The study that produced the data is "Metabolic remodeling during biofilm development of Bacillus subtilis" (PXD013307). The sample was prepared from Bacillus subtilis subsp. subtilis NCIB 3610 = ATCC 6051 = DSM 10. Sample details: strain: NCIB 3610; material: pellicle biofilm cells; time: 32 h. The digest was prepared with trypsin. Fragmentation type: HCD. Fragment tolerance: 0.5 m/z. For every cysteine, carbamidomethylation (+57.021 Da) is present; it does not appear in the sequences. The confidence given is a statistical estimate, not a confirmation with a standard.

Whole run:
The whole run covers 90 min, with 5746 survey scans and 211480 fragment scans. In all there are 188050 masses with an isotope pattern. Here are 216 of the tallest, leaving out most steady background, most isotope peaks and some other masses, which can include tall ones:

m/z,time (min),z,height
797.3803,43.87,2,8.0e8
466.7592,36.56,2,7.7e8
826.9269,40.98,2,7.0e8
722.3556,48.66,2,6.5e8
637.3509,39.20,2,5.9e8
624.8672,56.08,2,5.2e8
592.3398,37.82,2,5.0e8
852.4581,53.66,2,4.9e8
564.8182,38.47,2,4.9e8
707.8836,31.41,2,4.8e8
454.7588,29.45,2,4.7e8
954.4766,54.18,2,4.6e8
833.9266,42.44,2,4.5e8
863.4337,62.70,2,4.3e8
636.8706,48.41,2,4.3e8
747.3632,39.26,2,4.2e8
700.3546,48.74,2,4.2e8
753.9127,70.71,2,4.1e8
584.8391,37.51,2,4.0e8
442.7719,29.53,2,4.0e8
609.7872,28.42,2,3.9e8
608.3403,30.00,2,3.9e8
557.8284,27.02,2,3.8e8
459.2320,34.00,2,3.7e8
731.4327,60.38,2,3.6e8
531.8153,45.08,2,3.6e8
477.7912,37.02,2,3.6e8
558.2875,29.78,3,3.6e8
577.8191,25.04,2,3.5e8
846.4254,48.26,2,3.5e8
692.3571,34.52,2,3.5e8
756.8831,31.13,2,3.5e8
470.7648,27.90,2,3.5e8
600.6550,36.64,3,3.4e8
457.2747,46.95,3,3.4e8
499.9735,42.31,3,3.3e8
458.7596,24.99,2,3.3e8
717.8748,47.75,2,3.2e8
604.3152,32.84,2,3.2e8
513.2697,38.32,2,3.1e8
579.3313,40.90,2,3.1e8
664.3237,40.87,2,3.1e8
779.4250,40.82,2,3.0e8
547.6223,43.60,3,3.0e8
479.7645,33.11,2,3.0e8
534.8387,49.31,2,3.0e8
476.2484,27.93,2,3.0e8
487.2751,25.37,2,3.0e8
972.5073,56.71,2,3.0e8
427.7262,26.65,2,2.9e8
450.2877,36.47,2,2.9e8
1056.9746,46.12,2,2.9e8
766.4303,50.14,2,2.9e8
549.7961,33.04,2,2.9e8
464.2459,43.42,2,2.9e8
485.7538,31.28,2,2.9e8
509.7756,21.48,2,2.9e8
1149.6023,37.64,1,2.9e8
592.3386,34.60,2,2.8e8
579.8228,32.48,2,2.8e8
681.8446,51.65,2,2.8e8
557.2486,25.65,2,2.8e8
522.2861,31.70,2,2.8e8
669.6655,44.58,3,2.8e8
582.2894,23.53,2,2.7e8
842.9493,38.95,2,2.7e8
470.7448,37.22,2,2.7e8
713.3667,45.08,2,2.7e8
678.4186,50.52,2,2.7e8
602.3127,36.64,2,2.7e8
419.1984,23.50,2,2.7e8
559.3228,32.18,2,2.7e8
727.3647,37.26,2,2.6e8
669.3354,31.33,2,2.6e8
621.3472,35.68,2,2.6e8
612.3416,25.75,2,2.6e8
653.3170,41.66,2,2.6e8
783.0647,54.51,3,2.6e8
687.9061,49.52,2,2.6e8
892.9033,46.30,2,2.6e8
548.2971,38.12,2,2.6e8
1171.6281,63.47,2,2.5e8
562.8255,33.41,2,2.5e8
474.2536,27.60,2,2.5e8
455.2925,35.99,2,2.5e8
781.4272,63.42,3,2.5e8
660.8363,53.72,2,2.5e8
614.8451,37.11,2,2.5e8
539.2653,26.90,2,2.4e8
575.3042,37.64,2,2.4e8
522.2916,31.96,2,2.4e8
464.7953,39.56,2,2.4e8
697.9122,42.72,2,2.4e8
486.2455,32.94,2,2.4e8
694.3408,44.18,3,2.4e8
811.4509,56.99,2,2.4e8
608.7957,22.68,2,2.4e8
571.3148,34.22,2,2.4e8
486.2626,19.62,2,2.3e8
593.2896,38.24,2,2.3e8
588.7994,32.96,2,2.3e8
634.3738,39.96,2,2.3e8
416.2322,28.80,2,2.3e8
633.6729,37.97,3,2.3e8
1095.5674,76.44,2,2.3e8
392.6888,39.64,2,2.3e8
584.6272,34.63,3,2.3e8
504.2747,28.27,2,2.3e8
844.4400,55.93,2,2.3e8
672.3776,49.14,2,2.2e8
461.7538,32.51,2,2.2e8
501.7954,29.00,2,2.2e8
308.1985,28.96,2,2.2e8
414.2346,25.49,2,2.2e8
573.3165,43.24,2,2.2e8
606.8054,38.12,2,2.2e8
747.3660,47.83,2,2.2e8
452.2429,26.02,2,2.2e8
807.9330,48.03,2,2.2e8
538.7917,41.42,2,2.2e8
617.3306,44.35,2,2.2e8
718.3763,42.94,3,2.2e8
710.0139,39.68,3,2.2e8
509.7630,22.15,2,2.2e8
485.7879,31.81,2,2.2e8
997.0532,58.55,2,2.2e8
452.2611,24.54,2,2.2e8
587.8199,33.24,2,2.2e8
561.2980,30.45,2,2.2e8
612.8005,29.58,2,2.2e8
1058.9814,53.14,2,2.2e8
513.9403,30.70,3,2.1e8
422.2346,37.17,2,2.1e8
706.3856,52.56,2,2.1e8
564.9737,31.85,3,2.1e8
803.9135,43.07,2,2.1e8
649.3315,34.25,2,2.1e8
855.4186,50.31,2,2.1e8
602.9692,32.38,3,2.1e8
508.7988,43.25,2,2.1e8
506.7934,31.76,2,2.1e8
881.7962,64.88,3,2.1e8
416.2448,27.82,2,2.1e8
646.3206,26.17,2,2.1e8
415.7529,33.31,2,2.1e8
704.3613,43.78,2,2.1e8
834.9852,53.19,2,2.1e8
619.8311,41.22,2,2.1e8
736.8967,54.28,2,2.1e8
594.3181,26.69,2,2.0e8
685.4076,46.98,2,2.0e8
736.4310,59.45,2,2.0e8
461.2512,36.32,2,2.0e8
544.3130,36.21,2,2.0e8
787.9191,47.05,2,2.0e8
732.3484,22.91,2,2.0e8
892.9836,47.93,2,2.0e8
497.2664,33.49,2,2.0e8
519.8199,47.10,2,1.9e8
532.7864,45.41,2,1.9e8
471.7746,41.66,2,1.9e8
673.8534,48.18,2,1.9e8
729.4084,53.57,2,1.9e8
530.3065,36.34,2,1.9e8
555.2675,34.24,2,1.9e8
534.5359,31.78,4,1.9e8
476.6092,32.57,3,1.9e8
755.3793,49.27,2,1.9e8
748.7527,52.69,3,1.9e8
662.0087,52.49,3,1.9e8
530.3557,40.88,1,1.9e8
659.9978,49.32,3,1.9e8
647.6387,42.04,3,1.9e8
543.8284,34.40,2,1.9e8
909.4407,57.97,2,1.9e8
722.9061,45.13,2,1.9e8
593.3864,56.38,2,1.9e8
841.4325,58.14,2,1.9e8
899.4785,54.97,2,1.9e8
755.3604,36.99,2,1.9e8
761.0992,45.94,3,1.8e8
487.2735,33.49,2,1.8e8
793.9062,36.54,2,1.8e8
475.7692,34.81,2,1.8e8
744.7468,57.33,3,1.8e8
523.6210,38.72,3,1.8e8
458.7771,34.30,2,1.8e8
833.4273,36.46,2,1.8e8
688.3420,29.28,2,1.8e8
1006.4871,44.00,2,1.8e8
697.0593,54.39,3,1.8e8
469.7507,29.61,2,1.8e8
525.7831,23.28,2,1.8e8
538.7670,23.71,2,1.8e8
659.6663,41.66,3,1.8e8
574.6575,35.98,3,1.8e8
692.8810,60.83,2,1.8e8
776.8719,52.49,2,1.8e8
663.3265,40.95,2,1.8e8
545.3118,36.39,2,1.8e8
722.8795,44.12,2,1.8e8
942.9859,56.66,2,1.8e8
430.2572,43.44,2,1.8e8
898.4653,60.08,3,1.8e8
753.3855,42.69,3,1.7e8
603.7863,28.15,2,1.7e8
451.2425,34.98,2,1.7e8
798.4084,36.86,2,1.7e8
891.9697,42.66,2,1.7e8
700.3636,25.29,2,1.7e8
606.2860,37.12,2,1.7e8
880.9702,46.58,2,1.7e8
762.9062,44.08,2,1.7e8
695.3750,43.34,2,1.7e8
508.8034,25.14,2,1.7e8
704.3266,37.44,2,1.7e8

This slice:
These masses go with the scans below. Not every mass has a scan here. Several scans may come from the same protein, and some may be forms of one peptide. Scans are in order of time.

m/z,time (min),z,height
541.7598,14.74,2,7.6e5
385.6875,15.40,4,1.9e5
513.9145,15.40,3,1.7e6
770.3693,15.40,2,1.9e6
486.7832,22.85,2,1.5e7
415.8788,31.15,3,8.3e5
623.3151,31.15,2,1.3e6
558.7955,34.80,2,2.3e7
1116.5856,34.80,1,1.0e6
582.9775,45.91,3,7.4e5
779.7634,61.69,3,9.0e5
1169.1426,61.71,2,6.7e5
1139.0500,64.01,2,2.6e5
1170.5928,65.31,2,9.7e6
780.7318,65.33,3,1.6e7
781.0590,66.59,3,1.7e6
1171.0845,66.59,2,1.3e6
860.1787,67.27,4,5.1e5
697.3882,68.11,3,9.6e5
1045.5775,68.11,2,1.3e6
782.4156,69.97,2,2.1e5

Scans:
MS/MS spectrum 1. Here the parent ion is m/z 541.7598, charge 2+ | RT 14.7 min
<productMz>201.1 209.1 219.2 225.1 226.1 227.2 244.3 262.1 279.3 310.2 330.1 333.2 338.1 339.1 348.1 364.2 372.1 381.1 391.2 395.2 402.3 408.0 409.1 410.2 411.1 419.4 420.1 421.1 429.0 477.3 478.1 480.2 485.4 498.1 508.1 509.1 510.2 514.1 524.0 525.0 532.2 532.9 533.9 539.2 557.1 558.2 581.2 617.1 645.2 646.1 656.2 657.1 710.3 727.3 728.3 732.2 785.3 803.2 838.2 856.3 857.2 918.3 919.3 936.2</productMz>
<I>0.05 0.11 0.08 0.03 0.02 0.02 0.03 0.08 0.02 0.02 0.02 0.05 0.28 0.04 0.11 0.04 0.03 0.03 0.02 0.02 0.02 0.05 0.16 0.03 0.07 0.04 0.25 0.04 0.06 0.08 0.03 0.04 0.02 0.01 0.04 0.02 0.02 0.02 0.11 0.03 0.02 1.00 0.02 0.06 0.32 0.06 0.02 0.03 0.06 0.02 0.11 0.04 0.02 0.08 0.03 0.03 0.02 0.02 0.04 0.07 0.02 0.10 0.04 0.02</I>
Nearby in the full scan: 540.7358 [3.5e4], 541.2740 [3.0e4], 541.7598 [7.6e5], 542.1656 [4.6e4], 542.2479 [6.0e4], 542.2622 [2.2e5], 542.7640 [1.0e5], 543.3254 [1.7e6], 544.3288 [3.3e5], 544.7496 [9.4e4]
Call: EPEAVHSADK - 99%
Peaks accounted for:
532.9 parent-H2O++
557.1 y5+
338.1 b3-H2O+
420.1 y4+
409.1 b4-H2O+
209.1 b2-H2O+
656.2 y6+
918.3 b9-H2O+
477.3 y9++
262.1 y2+
727.3 y7+
856.3 y8+
539.2 y5-H2O+
558.2 y5+ 13C
645.2 b6-H2O+
333.2 y3+
919.3 b9-H2O+ 13C
364.2 y7++
838.2 y8-H2O+
421.1 y4+ 13C
657.1 y6+ 13C
410.2 b4-H2O+ 13C
732.2 b7-H2O+
728.3 y7+ 13C
710.3 y7-NH3+
803.2 b8-H2O+
857.2 y8+ 13C
646.1 b6-H2O+ 13C

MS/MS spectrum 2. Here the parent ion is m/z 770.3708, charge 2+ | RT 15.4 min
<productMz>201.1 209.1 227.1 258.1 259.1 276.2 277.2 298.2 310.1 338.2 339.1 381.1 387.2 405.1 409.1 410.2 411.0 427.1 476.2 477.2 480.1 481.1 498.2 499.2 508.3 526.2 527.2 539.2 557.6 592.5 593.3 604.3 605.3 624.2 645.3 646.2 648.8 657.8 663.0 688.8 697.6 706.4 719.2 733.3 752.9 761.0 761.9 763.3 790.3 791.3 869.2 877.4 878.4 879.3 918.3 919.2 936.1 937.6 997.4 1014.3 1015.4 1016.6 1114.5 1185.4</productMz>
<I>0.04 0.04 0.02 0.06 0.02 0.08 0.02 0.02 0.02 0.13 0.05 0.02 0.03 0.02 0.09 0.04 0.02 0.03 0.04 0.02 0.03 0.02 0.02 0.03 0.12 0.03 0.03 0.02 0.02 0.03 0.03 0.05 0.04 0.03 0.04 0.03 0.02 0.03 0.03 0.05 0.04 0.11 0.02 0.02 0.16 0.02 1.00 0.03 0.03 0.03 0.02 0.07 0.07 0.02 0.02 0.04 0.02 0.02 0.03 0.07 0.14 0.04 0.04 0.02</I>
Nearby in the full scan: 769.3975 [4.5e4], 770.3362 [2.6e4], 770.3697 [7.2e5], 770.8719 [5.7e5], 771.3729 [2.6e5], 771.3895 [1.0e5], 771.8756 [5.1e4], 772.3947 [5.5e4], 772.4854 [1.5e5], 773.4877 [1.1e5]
Relative to scan 1, this peptide measures about 457.22 Da heavier. Moved by the same mass: that scan's y3+ to 790.3 (y7+ here), y4+ to 877.4 (y8+ here), y5+ to 1014.3 (y9+ here).
Call: EPEAVHSADKAEEK - 99%
Peaks accounted for:
338.2 b3-H2O+
508.3 b5-H2O+
409.1 b4-H2O+
276.2 y2+
1014.3 y9+
877.4 y8+
258.1 y2-H2O+
604.3 y5+
476.2 y4+
645.3 b6-H2O+
410.2 b4-H2O+ 13C
209.1 b2-H2O+
790.3 y7+
387.2 y3-H2O+
526.2 b5+
997.4 y9-NH3+
427.1 b4+
405.1 y3+

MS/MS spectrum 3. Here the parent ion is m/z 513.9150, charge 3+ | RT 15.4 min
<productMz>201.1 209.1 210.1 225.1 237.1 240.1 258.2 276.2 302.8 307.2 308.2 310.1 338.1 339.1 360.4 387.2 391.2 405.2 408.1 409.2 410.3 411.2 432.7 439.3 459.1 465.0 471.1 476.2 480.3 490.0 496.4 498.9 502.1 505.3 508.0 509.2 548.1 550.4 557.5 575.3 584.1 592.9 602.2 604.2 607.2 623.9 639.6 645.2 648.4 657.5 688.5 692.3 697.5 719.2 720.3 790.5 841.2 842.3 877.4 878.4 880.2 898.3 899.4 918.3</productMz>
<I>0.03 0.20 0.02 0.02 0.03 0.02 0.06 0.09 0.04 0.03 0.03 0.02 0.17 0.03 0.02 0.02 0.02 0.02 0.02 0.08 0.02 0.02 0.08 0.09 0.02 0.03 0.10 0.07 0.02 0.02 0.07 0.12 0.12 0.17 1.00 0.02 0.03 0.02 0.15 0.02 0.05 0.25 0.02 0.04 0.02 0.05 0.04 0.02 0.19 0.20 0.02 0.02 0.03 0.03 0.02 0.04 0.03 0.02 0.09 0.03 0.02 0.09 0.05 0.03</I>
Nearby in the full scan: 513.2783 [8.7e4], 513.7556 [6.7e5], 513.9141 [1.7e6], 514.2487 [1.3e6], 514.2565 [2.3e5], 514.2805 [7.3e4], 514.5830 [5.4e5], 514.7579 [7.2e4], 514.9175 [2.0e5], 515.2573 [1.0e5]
The same neutral mass as scan 2, in a different charge state and at about the same time. The peaks in common include that scan's y2+, y4+, y5+, y7+ and y8+.
Call: EPEAVHSADKAEEK - 99%
Peaks accounted for:
592.9 y11++
657.5 y12++
209.1 b2-H2O+
648.4 y12-H2O++
338.1 b3-H2O+
557.5 y10++
498.9 y9-H2O++
471.1 y13+++
276.2 y2+
439.3 y8++
877.4 y8+
409.2 b4-H2O+
476.2 y4+
604.2 y5+
790.5 y7+
878.4 y8+ 13C
719.2 y6+
411.2 b8++
410.3 b4-H2O+ 13C

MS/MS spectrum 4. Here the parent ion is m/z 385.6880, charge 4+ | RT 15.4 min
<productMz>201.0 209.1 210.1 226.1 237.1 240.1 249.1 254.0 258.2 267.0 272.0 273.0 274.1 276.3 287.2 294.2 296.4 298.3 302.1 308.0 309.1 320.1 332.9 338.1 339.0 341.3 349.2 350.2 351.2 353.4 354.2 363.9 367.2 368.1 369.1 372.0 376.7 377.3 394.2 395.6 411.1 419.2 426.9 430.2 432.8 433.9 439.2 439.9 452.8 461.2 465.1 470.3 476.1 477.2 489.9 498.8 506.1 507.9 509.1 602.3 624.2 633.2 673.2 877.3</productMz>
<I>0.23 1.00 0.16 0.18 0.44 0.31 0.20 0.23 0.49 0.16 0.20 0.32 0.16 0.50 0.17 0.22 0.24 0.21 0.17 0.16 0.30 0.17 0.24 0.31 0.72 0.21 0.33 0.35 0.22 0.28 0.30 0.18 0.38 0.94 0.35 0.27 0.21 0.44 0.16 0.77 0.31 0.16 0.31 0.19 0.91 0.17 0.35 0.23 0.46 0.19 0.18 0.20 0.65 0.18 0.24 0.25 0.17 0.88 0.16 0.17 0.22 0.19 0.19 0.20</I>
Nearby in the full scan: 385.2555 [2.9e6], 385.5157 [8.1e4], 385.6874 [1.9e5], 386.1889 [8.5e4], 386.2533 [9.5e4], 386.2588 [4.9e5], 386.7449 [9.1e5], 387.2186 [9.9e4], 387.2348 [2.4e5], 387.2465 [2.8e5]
Same neutral mass as scan 3, at another charge and at about the same time. Recurring here: scan 3's b8++, y2+, y4+, y8+ and y8++.
Call: EPEAVHSADKAEEK - 99%
Peaks accounted for:
507.9 y9++
395.6 y7++ or y11+++
339.0 y9+++
476.1 y4+
276.3 y2+
439.2 y8++
411.1 b8++
426.9 b4+
372.0 y10+++
877.3 y8+
477.2 y4+ 13C

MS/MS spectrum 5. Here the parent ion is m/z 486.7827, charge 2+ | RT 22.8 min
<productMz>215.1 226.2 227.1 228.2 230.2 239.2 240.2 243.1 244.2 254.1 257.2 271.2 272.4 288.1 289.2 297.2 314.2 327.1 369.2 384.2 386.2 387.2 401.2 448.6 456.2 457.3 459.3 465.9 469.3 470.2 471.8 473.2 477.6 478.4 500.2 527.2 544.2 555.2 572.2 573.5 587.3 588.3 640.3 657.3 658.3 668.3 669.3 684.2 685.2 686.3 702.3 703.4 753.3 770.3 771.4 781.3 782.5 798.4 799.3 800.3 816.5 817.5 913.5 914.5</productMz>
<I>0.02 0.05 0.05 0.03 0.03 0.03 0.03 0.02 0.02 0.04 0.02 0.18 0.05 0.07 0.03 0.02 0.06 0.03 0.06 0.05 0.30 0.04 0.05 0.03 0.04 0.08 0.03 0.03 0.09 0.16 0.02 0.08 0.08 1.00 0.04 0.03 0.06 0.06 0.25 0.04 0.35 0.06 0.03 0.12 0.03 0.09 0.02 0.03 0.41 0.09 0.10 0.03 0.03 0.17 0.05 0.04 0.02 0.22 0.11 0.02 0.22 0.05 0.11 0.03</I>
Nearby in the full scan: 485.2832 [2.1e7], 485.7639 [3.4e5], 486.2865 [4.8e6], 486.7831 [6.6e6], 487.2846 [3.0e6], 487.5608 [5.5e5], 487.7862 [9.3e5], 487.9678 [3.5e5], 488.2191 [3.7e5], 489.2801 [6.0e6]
Call: RNDSVLLR - 99%
Peaks accounted for:
685.2 b6+
587.3 y5+
386.2 b3+
572.2 b5+
798.4 b7+
816.5 y7+
271.2 b2+ or y2-NH3+
770.3 a7+
657.3 a6+
799.3 b7+ 13C
702.3 y6+
686.3 b6+ 13C
668.3 b6-NH3+
477.6 parent-H2O++
473.2 b4+
288.1 y2+
588.3 y5+ 13C
555.2 b5-NH3+
369.2 b3-NH3+
384.2 y3-NH3+
817.5 y7+ 13C
401.2 y3+
456.2 b4-NH3+
387.2 b3+ 13C
781.3 b7-NH3+
500.2 y4+
254.1 b2-NH3+
703.4 y6+ 13C
684.2 y6-H2O+
669.3 b6-NH3+ 13C
782.5 b7-NH3+ 13C
243.1 a2+

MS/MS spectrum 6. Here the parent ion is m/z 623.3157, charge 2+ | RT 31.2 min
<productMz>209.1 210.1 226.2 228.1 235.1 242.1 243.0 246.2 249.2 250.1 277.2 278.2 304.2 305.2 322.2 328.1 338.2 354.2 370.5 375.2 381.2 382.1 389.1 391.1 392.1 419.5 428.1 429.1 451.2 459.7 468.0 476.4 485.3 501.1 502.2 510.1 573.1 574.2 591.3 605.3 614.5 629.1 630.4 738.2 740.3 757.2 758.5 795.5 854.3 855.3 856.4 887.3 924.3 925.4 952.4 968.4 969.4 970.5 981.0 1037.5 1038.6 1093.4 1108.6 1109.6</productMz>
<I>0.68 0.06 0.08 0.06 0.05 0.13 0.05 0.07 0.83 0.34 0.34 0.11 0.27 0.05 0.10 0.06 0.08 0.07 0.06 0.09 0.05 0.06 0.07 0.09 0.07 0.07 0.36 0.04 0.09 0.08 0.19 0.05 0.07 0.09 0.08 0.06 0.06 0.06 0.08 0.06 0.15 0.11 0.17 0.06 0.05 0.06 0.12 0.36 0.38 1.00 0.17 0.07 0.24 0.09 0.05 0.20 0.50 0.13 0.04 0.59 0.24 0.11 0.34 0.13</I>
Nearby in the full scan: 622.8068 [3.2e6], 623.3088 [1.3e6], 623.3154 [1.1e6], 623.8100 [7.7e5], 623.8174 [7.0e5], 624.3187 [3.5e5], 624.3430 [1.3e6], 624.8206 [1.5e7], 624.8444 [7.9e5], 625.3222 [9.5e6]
Call: HALEGFSESLR - 99%
Peaks accounted for:
209.1 b2+
1037.5 y9+
795.5 y7+
1108.6 y10+
304.2 b3-H2O+
1038.6 y9+ 13C
924.3 y8+
614.5 parent-H2O++
1109.6 y10+ 13C
322.2 b3+
375.2 y3+
451.2 b4+
925.4 y8+ 13C
591.3 y5+

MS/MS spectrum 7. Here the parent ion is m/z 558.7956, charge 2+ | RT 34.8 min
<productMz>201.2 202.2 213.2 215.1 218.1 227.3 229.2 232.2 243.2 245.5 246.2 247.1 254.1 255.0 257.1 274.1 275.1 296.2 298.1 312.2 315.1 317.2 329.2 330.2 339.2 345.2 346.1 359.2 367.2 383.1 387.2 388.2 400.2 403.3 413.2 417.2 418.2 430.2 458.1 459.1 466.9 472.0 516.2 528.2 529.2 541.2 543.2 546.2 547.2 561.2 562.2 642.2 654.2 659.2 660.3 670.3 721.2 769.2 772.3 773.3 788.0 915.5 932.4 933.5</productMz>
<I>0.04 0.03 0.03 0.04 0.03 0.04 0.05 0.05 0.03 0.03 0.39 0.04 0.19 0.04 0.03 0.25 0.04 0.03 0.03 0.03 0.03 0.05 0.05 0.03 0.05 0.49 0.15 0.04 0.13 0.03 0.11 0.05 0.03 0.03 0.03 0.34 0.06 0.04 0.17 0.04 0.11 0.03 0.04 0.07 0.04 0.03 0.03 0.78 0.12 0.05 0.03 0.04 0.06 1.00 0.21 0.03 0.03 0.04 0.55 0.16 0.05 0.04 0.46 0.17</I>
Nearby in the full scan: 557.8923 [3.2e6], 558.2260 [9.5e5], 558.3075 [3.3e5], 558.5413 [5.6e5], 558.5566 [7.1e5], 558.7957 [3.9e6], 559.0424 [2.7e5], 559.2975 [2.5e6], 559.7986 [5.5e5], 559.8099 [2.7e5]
Call: ALCLIEANGR - 99%
Peaks accounted for:
659.2 y6+
546.2 y5+
772.3 y7+
345.2 b3+
932.4 y8+
417.2 y4+
274.1 y5++
660.3 y6+ 13C
458.1 b4+
933.5 y8+ 13C
773.3 y7+ 13C
346.1 y3+
547.2 y5+ 13C
466.9 y8++
387.2 y7++
528.2 y5-H2O+
418.2 y4+ 13C
317.2 a3+
329.2 y3-NH3+
232.2 y2+
430.2 a4+
215.1 y2-NH3+
642.2 y6-NH3+
459.1 b4+ 13C
543.2 a5+
400.2 y4-NH3+

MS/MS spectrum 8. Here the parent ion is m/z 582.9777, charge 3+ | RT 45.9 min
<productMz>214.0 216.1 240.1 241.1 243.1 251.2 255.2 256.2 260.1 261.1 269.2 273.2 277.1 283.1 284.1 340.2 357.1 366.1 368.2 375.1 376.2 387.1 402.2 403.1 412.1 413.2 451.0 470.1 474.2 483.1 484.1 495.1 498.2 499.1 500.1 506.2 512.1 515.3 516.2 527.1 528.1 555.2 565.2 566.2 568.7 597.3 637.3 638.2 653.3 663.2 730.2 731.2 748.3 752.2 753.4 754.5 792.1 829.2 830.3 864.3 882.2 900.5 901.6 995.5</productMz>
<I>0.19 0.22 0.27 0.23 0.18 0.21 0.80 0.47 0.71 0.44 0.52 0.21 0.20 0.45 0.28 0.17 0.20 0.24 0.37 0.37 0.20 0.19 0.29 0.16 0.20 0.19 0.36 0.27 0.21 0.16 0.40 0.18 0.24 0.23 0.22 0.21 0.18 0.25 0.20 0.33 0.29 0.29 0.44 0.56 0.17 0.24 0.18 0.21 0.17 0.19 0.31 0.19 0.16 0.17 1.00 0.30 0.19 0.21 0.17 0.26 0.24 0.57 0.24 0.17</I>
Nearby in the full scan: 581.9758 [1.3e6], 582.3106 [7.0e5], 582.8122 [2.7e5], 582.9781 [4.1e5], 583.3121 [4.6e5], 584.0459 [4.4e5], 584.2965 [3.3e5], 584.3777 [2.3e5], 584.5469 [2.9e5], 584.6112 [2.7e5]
Call: QQFETNVFGVIHVTK - 90%
Peaks accounted for:
753.4 y7+
900.5 y8+
484.1 y4+
451.0 y8++
730.2 b6-H2O+
754.5 y7+ 13C
901.6 y8+ 13C
597.3 y5+
387.1 b3-NH3+
731.2 b6-H2O+ 13C
748.3 b6+

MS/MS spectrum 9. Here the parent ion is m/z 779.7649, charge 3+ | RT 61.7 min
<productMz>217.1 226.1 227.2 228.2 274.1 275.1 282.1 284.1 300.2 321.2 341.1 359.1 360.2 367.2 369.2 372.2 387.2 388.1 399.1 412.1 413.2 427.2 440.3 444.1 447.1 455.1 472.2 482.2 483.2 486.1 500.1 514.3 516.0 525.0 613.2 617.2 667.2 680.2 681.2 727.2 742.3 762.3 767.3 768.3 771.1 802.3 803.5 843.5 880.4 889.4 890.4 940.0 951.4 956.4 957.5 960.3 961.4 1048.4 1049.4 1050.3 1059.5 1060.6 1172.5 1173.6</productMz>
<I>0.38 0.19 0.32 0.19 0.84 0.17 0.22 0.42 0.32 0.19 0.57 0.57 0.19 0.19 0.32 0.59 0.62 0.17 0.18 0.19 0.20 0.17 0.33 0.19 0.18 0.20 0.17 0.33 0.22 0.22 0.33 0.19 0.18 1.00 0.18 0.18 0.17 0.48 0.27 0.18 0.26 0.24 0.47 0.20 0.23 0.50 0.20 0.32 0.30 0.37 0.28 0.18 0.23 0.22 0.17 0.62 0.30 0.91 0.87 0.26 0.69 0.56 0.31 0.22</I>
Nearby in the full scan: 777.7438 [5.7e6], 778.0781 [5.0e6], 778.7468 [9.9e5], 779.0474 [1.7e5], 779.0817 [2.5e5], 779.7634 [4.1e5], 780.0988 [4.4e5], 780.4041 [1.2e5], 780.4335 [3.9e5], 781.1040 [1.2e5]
Call: IINVSSISGLTGFPALSPYVSSK - 99%
Peaks accounted for:
1048.4 y10+
341.1 b3+
680.2 y6+
767.3 y7+
440.3 b4+
227.2 b2+
880.4 y8+
681.2 y6+ 13C
762.3 y15++
951.4 y9+
768.3 y7+ 13C
321.2 y3+
727.2 b7+

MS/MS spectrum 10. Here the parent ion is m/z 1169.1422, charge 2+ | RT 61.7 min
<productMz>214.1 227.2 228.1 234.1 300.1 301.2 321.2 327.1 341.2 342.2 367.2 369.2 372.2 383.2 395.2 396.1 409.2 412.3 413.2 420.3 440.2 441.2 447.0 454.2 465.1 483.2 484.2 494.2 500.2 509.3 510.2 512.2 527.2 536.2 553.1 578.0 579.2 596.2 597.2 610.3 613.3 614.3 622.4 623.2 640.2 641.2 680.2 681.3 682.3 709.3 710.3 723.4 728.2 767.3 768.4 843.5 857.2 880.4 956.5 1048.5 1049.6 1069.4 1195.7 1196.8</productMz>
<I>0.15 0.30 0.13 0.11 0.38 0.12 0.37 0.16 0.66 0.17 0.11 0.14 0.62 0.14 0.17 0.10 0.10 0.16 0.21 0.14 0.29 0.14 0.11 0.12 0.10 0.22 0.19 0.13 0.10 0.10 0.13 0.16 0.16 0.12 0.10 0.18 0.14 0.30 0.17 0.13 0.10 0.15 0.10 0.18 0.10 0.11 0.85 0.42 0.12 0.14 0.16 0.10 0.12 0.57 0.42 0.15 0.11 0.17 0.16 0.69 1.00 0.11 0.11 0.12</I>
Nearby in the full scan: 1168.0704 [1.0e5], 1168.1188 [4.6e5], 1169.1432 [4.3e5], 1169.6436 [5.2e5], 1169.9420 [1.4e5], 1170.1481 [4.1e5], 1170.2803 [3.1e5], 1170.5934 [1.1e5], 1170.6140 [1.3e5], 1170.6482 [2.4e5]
Same neutral mass as scan 9, in a different charge state and at about the same time. The peaks in common include scan 9's b2+, b3+, b4+, y3+, y6+, y7+, y8+ and y10+.
Call: IINVSSISGLTGFPALSPYVSSK - 99%
Peaks accounted for:
680.2 y6+
1048.5 y10+
341.2 b3+
767.3 y7+
681.3 y6+ 13C
321.2 y3+
227.2 b2+
596.2 b6-H2O+
440.2 b4+
880.4 y8+
956.5 a10+
412.3 a4+
527.2 b5+
710.3 b7-NH3+
614.3 b6+
843.5 a9+
709.3 b7-H2O+
420.3 y4+
510.2 b5-NH3+
1195.7 y11+
234.1 y2+
509.3 b5-H2O+

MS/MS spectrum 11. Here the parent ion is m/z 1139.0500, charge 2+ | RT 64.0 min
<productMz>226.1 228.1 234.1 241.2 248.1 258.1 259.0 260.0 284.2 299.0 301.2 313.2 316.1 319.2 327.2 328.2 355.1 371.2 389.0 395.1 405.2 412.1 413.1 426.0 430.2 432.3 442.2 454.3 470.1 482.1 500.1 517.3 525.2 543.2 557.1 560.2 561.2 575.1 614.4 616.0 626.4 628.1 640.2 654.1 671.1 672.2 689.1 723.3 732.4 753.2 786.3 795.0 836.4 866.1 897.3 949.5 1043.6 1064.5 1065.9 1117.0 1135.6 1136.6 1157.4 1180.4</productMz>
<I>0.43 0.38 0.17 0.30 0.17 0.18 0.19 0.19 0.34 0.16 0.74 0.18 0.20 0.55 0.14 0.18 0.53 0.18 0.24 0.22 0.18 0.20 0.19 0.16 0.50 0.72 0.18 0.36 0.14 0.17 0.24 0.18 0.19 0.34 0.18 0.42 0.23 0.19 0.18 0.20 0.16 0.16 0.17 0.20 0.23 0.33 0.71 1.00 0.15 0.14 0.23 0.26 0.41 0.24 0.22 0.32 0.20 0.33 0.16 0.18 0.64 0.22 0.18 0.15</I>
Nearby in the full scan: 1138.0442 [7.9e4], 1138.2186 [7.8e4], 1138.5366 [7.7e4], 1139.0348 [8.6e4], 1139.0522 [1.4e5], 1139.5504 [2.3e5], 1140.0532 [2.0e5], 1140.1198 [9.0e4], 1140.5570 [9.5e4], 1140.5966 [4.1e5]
Call: NGEESGDPQEVADLIYQLATK - 99%
Peaks accounted for:
723.3 y6+
301.2 b3+
432.3 y4+
689.1 b7+
1135.6 y10+
319.2 y3+
430.2 b4+
560.2 y5+
836.4 y7+
284.2 b3-NH3+
1064.5 y9+
672.2 b7-NH3+
949.5 y8+
795.0 y14++
500.1 b5-NH3+
786.3 b8+
671.1 b7-H2O+
897.3 b9-NH3+
1136.6 y10+ 13C
412.1 b4-H2O+
557.1 b6-NH3+
517.3 b5+
248.1 y2+

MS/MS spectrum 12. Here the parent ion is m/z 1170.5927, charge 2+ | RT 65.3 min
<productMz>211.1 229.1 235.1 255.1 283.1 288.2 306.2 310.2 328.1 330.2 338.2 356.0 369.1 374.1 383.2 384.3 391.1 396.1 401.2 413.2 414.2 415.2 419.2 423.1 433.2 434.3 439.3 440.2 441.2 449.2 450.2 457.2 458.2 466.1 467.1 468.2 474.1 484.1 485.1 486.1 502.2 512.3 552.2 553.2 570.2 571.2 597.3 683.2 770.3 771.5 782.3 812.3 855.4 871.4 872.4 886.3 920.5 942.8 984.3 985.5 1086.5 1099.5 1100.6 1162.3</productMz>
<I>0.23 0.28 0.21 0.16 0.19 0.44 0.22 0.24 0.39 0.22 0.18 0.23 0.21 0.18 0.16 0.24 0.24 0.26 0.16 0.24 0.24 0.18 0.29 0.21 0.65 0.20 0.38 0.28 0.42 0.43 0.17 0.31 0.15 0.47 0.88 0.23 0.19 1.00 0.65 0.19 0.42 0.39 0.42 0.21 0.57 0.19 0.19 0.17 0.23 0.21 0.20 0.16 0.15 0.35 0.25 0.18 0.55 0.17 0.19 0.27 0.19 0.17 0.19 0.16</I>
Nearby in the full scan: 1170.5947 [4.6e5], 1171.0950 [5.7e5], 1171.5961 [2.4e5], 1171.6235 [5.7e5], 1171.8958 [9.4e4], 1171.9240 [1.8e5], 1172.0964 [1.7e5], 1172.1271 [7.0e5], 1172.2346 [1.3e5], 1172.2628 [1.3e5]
Call: TTGNGAPTELAIDDITSLHPLGF - 90%
Peaks accounted for:
484.1 b6-H2O+
433.2 y4+
570.2 y5+
502.2 b6+
552.2 y5-H2O+
871.4 y8+
872.4 y8+ 13C
414.2 b5-NH3+
413.2 b5-H2O+
356.0 b4-H2O+
770.3 y7+
553.2 y5-H2O+ 13C
434.3 y4+ 13C
984.3 y9+ or y19++
474.1 a6+
374.1 b4+
1099.5 y10+
683.2 b8-NH3+ or y6+
812.3 b9-NH3+

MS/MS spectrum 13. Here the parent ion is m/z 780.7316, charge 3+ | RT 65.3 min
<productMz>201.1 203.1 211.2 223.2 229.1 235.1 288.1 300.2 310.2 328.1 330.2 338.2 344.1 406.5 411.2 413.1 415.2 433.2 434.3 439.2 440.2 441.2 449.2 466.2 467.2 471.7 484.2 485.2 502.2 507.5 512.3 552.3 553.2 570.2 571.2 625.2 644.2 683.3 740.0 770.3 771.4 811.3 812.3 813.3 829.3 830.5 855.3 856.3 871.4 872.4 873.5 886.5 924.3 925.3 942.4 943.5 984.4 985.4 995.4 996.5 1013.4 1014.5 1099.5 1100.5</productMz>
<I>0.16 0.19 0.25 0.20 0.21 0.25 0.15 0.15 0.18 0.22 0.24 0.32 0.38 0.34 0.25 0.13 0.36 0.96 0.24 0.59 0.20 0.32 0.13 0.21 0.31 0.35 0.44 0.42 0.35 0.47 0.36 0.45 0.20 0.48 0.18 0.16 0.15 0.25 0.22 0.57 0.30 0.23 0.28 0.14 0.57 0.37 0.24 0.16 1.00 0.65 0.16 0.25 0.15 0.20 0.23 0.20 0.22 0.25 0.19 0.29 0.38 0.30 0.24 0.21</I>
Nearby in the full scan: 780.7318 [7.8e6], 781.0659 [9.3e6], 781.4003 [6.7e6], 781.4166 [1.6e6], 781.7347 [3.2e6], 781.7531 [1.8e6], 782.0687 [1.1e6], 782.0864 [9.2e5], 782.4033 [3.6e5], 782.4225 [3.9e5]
Same neutral mass as scan 12, in a different charge state and at about the same time. The peaks in common include that scan's b6+, y4+, y5+, y7+, y8+ and y10+.
Call: TTGNGAPTELAIDDITSLHPLGF - 99%
Peaks accounted for:
871.4 y8+
433.2 y4+
872.4 y8+ 13C
770.3 y7+
829.3 b9+ or b17++
570.2 y5+
507.5 b11++
552.3 y5-H2O+
1013.4 b11+
415.2 y4-H2O+ or b9++
502.2 b6+
1014.5 b11+ 13C
771.4 y7+ 13C
812.3 b9-NH3+
683.3 y6+
1099.5 y10+
434.3 y4+ 13C
811.3 b9-H2O+
942.4 b10+
984.4 y9+
1100.5 y10+ 13C
553.2 y5-H2O+ 13C
223.2 y2+
925.3 b10-NH3+
203.1 b2+
995.4 b11-H2O+
924.3 b10-H2O+
813.3 b9-NH3+ 13C
413.1 b5-H2O+

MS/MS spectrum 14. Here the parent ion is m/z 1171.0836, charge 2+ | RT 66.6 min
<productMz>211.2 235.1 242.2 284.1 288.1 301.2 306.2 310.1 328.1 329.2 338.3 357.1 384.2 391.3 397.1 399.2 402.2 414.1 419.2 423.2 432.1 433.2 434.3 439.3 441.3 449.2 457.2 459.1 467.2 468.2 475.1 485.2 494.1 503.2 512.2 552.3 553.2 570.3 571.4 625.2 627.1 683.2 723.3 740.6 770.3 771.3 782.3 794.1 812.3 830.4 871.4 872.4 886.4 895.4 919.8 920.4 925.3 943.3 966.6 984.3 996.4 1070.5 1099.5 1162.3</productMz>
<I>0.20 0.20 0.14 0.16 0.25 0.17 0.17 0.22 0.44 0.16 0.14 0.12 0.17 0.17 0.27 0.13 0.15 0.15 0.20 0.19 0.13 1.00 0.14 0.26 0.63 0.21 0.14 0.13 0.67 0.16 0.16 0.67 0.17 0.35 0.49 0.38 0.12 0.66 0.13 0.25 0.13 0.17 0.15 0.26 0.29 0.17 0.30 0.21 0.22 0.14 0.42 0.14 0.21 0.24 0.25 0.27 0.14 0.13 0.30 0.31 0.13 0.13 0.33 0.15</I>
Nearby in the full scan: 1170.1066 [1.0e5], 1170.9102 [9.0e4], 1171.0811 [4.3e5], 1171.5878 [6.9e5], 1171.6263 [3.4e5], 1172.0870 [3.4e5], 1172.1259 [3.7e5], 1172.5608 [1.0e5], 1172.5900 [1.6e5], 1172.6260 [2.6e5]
Against scan 13, this peptide measures about 0.98 Da heavier. Shared peaks include that scan's y4+, y5+, y7+, y8+, y9+ and y10+.
Call: TTGN[Deamidated]GAPTELAIDDITSLHPLGF - 95%
Peaks accounted for:
433.2 y4+
485.2 b6-H2O+
570.3 y5+
871.4 y8+
552.3 y5-H2O+
503.2 b6+
1099.5 y10+
984.3 y9+
966.6 y9-H2O+
770.3 y7+
812.3 b9-H2O+
771.3 y7+ 13C
683.2 y6+ or b8-H2O+
475.1 a6+
1162.3 parent-H2O++
414.1 b5-H2O+
830.4 b9+
434.3 y4+ 13C
242.2 b3-H2O+
925.3 b10-H2O+
872.4 y8+ 13C
943.3 b10+
571.4 y5+ 13C
996.4 b11-H2O+
432.1 b5+
357.1 b4-H2O+
553.2 y5-H2O+ 13C

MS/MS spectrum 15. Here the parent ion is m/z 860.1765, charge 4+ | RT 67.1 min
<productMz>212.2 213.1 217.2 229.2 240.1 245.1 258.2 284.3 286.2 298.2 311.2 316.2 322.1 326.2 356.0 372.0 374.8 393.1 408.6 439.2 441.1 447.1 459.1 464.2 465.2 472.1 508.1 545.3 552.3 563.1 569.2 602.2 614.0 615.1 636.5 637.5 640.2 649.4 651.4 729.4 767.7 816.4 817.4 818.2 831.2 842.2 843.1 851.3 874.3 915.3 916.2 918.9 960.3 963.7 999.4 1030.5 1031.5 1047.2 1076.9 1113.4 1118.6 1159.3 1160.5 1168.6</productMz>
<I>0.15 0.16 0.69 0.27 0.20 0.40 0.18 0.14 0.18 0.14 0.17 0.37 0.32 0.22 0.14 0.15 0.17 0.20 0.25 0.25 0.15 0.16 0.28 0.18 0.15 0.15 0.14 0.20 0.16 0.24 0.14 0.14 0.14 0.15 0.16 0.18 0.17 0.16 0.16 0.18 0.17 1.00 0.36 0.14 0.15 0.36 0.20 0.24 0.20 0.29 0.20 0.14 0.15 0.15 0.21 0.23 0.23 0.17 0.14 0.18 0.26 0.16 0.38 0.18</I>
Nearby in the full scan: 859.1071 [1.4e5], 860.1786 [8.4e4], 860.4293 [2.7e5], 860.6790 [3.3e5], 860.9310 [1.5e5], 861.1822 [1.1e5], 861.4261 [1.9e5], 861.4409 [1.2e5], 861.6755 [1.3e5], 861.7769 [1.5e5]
Call: AVSAYAPIDLLVNNAGTAYGGFIEDVPMEHFR - 90%
Peaks accounted for:
816.4 y6+
817.4 y6+ 13C
322.1 y2+
915.3 y7+
459.1 y3+
408.6 y6++
563.1 b6+
1030.5 y8+
240.1 b3-H2O+
916.2 y7+ 13C
258.2 b3+
1159.3 y9+
441.1 y3-H2O+
963.7 y17++

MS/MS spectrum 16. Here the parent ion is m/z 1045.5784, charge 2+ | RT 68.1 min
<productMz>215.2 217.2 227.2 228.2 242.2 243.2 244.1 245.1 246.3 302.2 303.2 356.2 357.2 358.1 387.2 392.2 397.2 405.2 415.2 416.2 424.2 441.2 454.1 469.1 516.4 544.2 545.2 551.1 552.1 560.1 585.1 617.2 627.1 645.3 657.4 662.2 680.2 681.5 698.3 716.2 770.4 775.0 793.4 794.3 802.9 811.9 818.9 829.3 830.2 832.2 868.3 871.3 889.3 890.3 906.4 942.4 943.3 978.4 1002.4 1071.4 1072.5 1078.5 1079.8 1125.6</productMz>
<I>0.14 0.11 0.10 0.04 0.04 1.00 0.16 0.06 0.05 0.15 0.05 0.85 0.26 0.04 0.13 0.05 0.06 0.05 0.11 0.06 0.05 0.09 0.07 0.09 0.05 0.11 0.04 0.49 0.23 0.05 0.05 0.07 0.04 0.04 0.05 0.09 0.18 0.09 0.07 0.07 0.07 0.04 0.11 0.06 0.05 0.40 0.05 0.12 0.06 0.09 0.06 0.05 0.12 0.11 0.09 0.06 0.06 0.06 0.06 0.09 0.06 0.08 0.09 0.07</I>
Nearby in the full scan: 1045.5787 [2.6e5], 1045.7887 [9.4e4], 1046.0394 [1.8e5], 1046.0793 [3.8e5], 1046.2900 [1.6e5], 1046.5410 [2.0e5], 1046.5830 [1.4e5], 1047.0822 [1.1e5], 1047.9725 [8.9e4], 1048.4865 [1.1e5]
Call: IELLPFGIETALIEPGSYK - 99%
Peaks accounted for:
243.2 b2+
356.2 b3+
551.1 y5+
811.9 y15++
357.2 b3+ 13C
552.1 y5+ 13C
680.2 y6+
215.2 a2+
889.3 y8-NH3+
793.4 y7+
441.2 a4+
662.2 y6-H2O+
906.4 y8+
469.1 b4+
1078.5 y10+
770.4 b7+
454.1 y4+
794.3 y7+ 13C
397.2 y3+

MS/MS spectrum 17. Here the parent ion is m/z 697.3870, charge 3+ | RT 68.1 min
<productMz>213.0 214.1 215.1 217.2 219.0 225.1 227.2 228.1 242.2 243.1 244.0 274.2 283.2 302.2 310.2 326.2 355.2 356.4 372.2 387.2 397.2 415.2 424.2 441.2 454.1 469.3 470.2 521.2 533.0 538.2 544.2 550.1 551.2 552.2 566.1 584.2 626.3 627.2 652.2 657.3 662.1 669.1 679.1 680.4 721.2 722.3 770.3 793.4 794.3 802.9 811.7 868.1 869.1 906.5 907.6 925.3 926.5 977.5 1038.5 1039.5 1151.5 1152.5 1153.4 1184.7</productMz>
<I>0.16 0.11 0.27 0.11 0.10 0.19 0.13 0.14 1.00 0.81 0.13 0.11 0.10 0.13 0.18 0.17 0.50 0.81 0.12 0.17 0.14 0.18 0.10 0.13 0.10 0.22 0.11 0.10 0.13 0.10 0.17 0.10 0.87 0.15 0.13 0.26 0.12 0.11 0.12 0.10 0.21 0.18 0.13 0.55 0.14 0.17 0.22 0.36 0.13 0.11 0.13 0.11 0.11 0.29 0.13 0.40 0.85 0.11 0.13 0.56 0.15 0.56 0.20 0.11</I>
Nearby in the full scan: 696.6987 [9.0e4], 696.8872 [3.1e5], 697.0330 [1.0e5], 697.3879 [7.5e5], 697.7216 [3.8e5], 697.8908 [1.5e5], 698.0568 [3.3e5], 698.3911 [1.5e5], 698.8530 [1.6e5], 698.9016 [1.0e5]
The same neutral mass as scan 16, in a different charge state and at about the same time. The peaks in common include that scan's b4+, y3+, y4+, y5+, y6+, y7+, y8+ and y15++.
Call: IELLPFGIETALIEPGSYK - 99%
Peaks accounted for:
551.2 y5+
356.4 b3+
680.4 y6+
793.4 y7+
906.5 y8+
215.1 a2+
770.3 b7+ or b14++
469.3 b4+
225.1 b2-H2O+
310.2 y2+
552.2 y5+ 13C
397.2 y3+
794.3 y7+ 13C
811.7 y15++
907.6 y8+ 13C
1184.7 b11+
868.1 y16++
977.5 y9+
454.1 y4+

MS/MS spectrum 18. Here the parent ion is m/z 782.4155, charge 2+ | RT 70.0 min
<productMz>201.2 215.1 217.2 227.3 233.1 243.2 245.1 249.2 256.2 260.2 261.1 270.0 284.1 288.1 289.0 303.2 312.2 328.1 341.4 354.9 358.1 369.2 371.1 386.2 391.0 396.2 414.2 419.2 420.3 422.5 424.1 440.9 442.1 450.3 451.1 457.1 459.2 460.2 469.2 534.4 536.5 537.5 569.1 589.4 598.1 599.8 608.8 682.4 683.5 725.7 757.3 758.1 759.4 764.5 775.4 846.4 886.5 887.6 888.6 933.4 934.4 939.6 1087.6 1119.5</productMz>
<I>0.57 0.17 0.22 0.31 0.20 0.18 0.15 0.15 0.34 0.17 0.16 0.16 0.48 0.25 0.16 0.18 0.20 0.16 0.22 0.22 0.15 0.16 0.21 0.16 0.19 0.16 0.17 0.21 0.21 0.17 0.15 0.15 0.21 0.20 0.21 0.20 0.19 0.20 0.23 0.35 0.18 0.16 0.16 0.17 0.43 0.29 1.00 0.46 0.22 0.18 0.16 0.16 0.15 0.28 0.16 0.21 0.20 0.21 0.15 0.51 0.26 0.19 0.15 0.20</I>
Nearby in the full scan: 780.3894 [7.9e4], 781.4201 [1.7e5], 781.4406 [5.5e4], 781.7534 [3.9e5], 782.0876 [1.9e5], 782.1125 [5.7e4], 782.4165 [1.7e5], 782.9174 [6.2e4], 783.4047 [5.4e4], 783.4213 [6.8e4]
Call: SLFPWSAWESILK - 99%
Peaks accounted for:
608.8 y10++
201.2 b2+
933.4 y8+
682.4 y11++
934.4 y8+ 13C
846.4 y7+
1119.5 y9+
460.2 y4+
243.2 y2-NH3+
260.2 y2+
589.4 y5+
775.4 y6+

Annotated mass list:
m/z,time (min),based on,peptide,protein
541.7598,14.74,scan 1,EPEAVHSADK,cotO
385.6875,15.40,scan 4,EPEAVHSADKAEEK,cotO
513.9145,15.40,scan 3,EPEAVHSADKAEEK,cotO
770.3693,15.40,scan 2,EPEAVHSADKAEEK,cotO
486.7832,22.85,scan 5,RNDSVLLR,cotO
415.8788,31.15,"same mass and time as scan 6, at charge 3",HALEGFSESLR,yusZ
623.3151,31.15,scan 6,HALEGFSESLR,yusZ
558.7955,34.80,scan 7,ALCLIEANGR,cotO
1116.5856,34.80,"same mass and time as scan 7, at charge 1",ALCLIEANGR,cotO
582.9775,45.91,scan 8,QQFETNVFGVIHVTK,yusZ
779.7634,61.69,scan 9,IINVSSISGLTGFPALSPYVSSK,yusZ
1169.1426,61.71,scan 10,IINVSSISGLTGFPALSPYVSSK,yusZ
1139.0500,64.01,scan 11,NGEESGDPQEVADLIYQLATK,yusZ
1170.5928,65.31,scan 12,TTGNGAPTELAIDDITSLHPLGF,cotO
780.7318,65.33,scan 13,TTGNGAPTELAIDDITSLHPLGF,cotO
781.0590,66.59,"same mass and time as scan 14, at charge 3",TTGN[Deamidated]GAPTELAIDDITSLHPLGF,cotO
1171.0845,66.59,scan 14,TTGN[Deamidated]GAPTELAIDDITSLHPLGF,cotO
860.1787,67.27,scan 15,AVSAYAPIDLLVNNAGTAYGGFIEDVPMEHFR,yusZ
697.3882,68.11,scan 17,IELLPFGIETALIEPGSYK,yusZ
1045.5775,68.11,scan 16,IELLPFGIETALIEPGSYK,yusZ
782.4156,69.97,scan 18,SLFPWSAWESILK,yusZ

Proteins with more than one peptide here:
- Scans 1, 2, 3, 4, 5, 7, 12, 13 and 14: 5 peptides of Spore coat protein O (cotO, O31622). These scans cover residues 132-145, 178-187 and 197-227 of its 227 residues.
- Scans 6, 8, 9, 10, 11, 15, 16, 17 and 18: 7 peptides of Uncharacterized oxidoreductase YusZ (yusZ, P37959). These scans cover residues 74-120, 134-186, 221-241 and 263-275 of its 280 residues.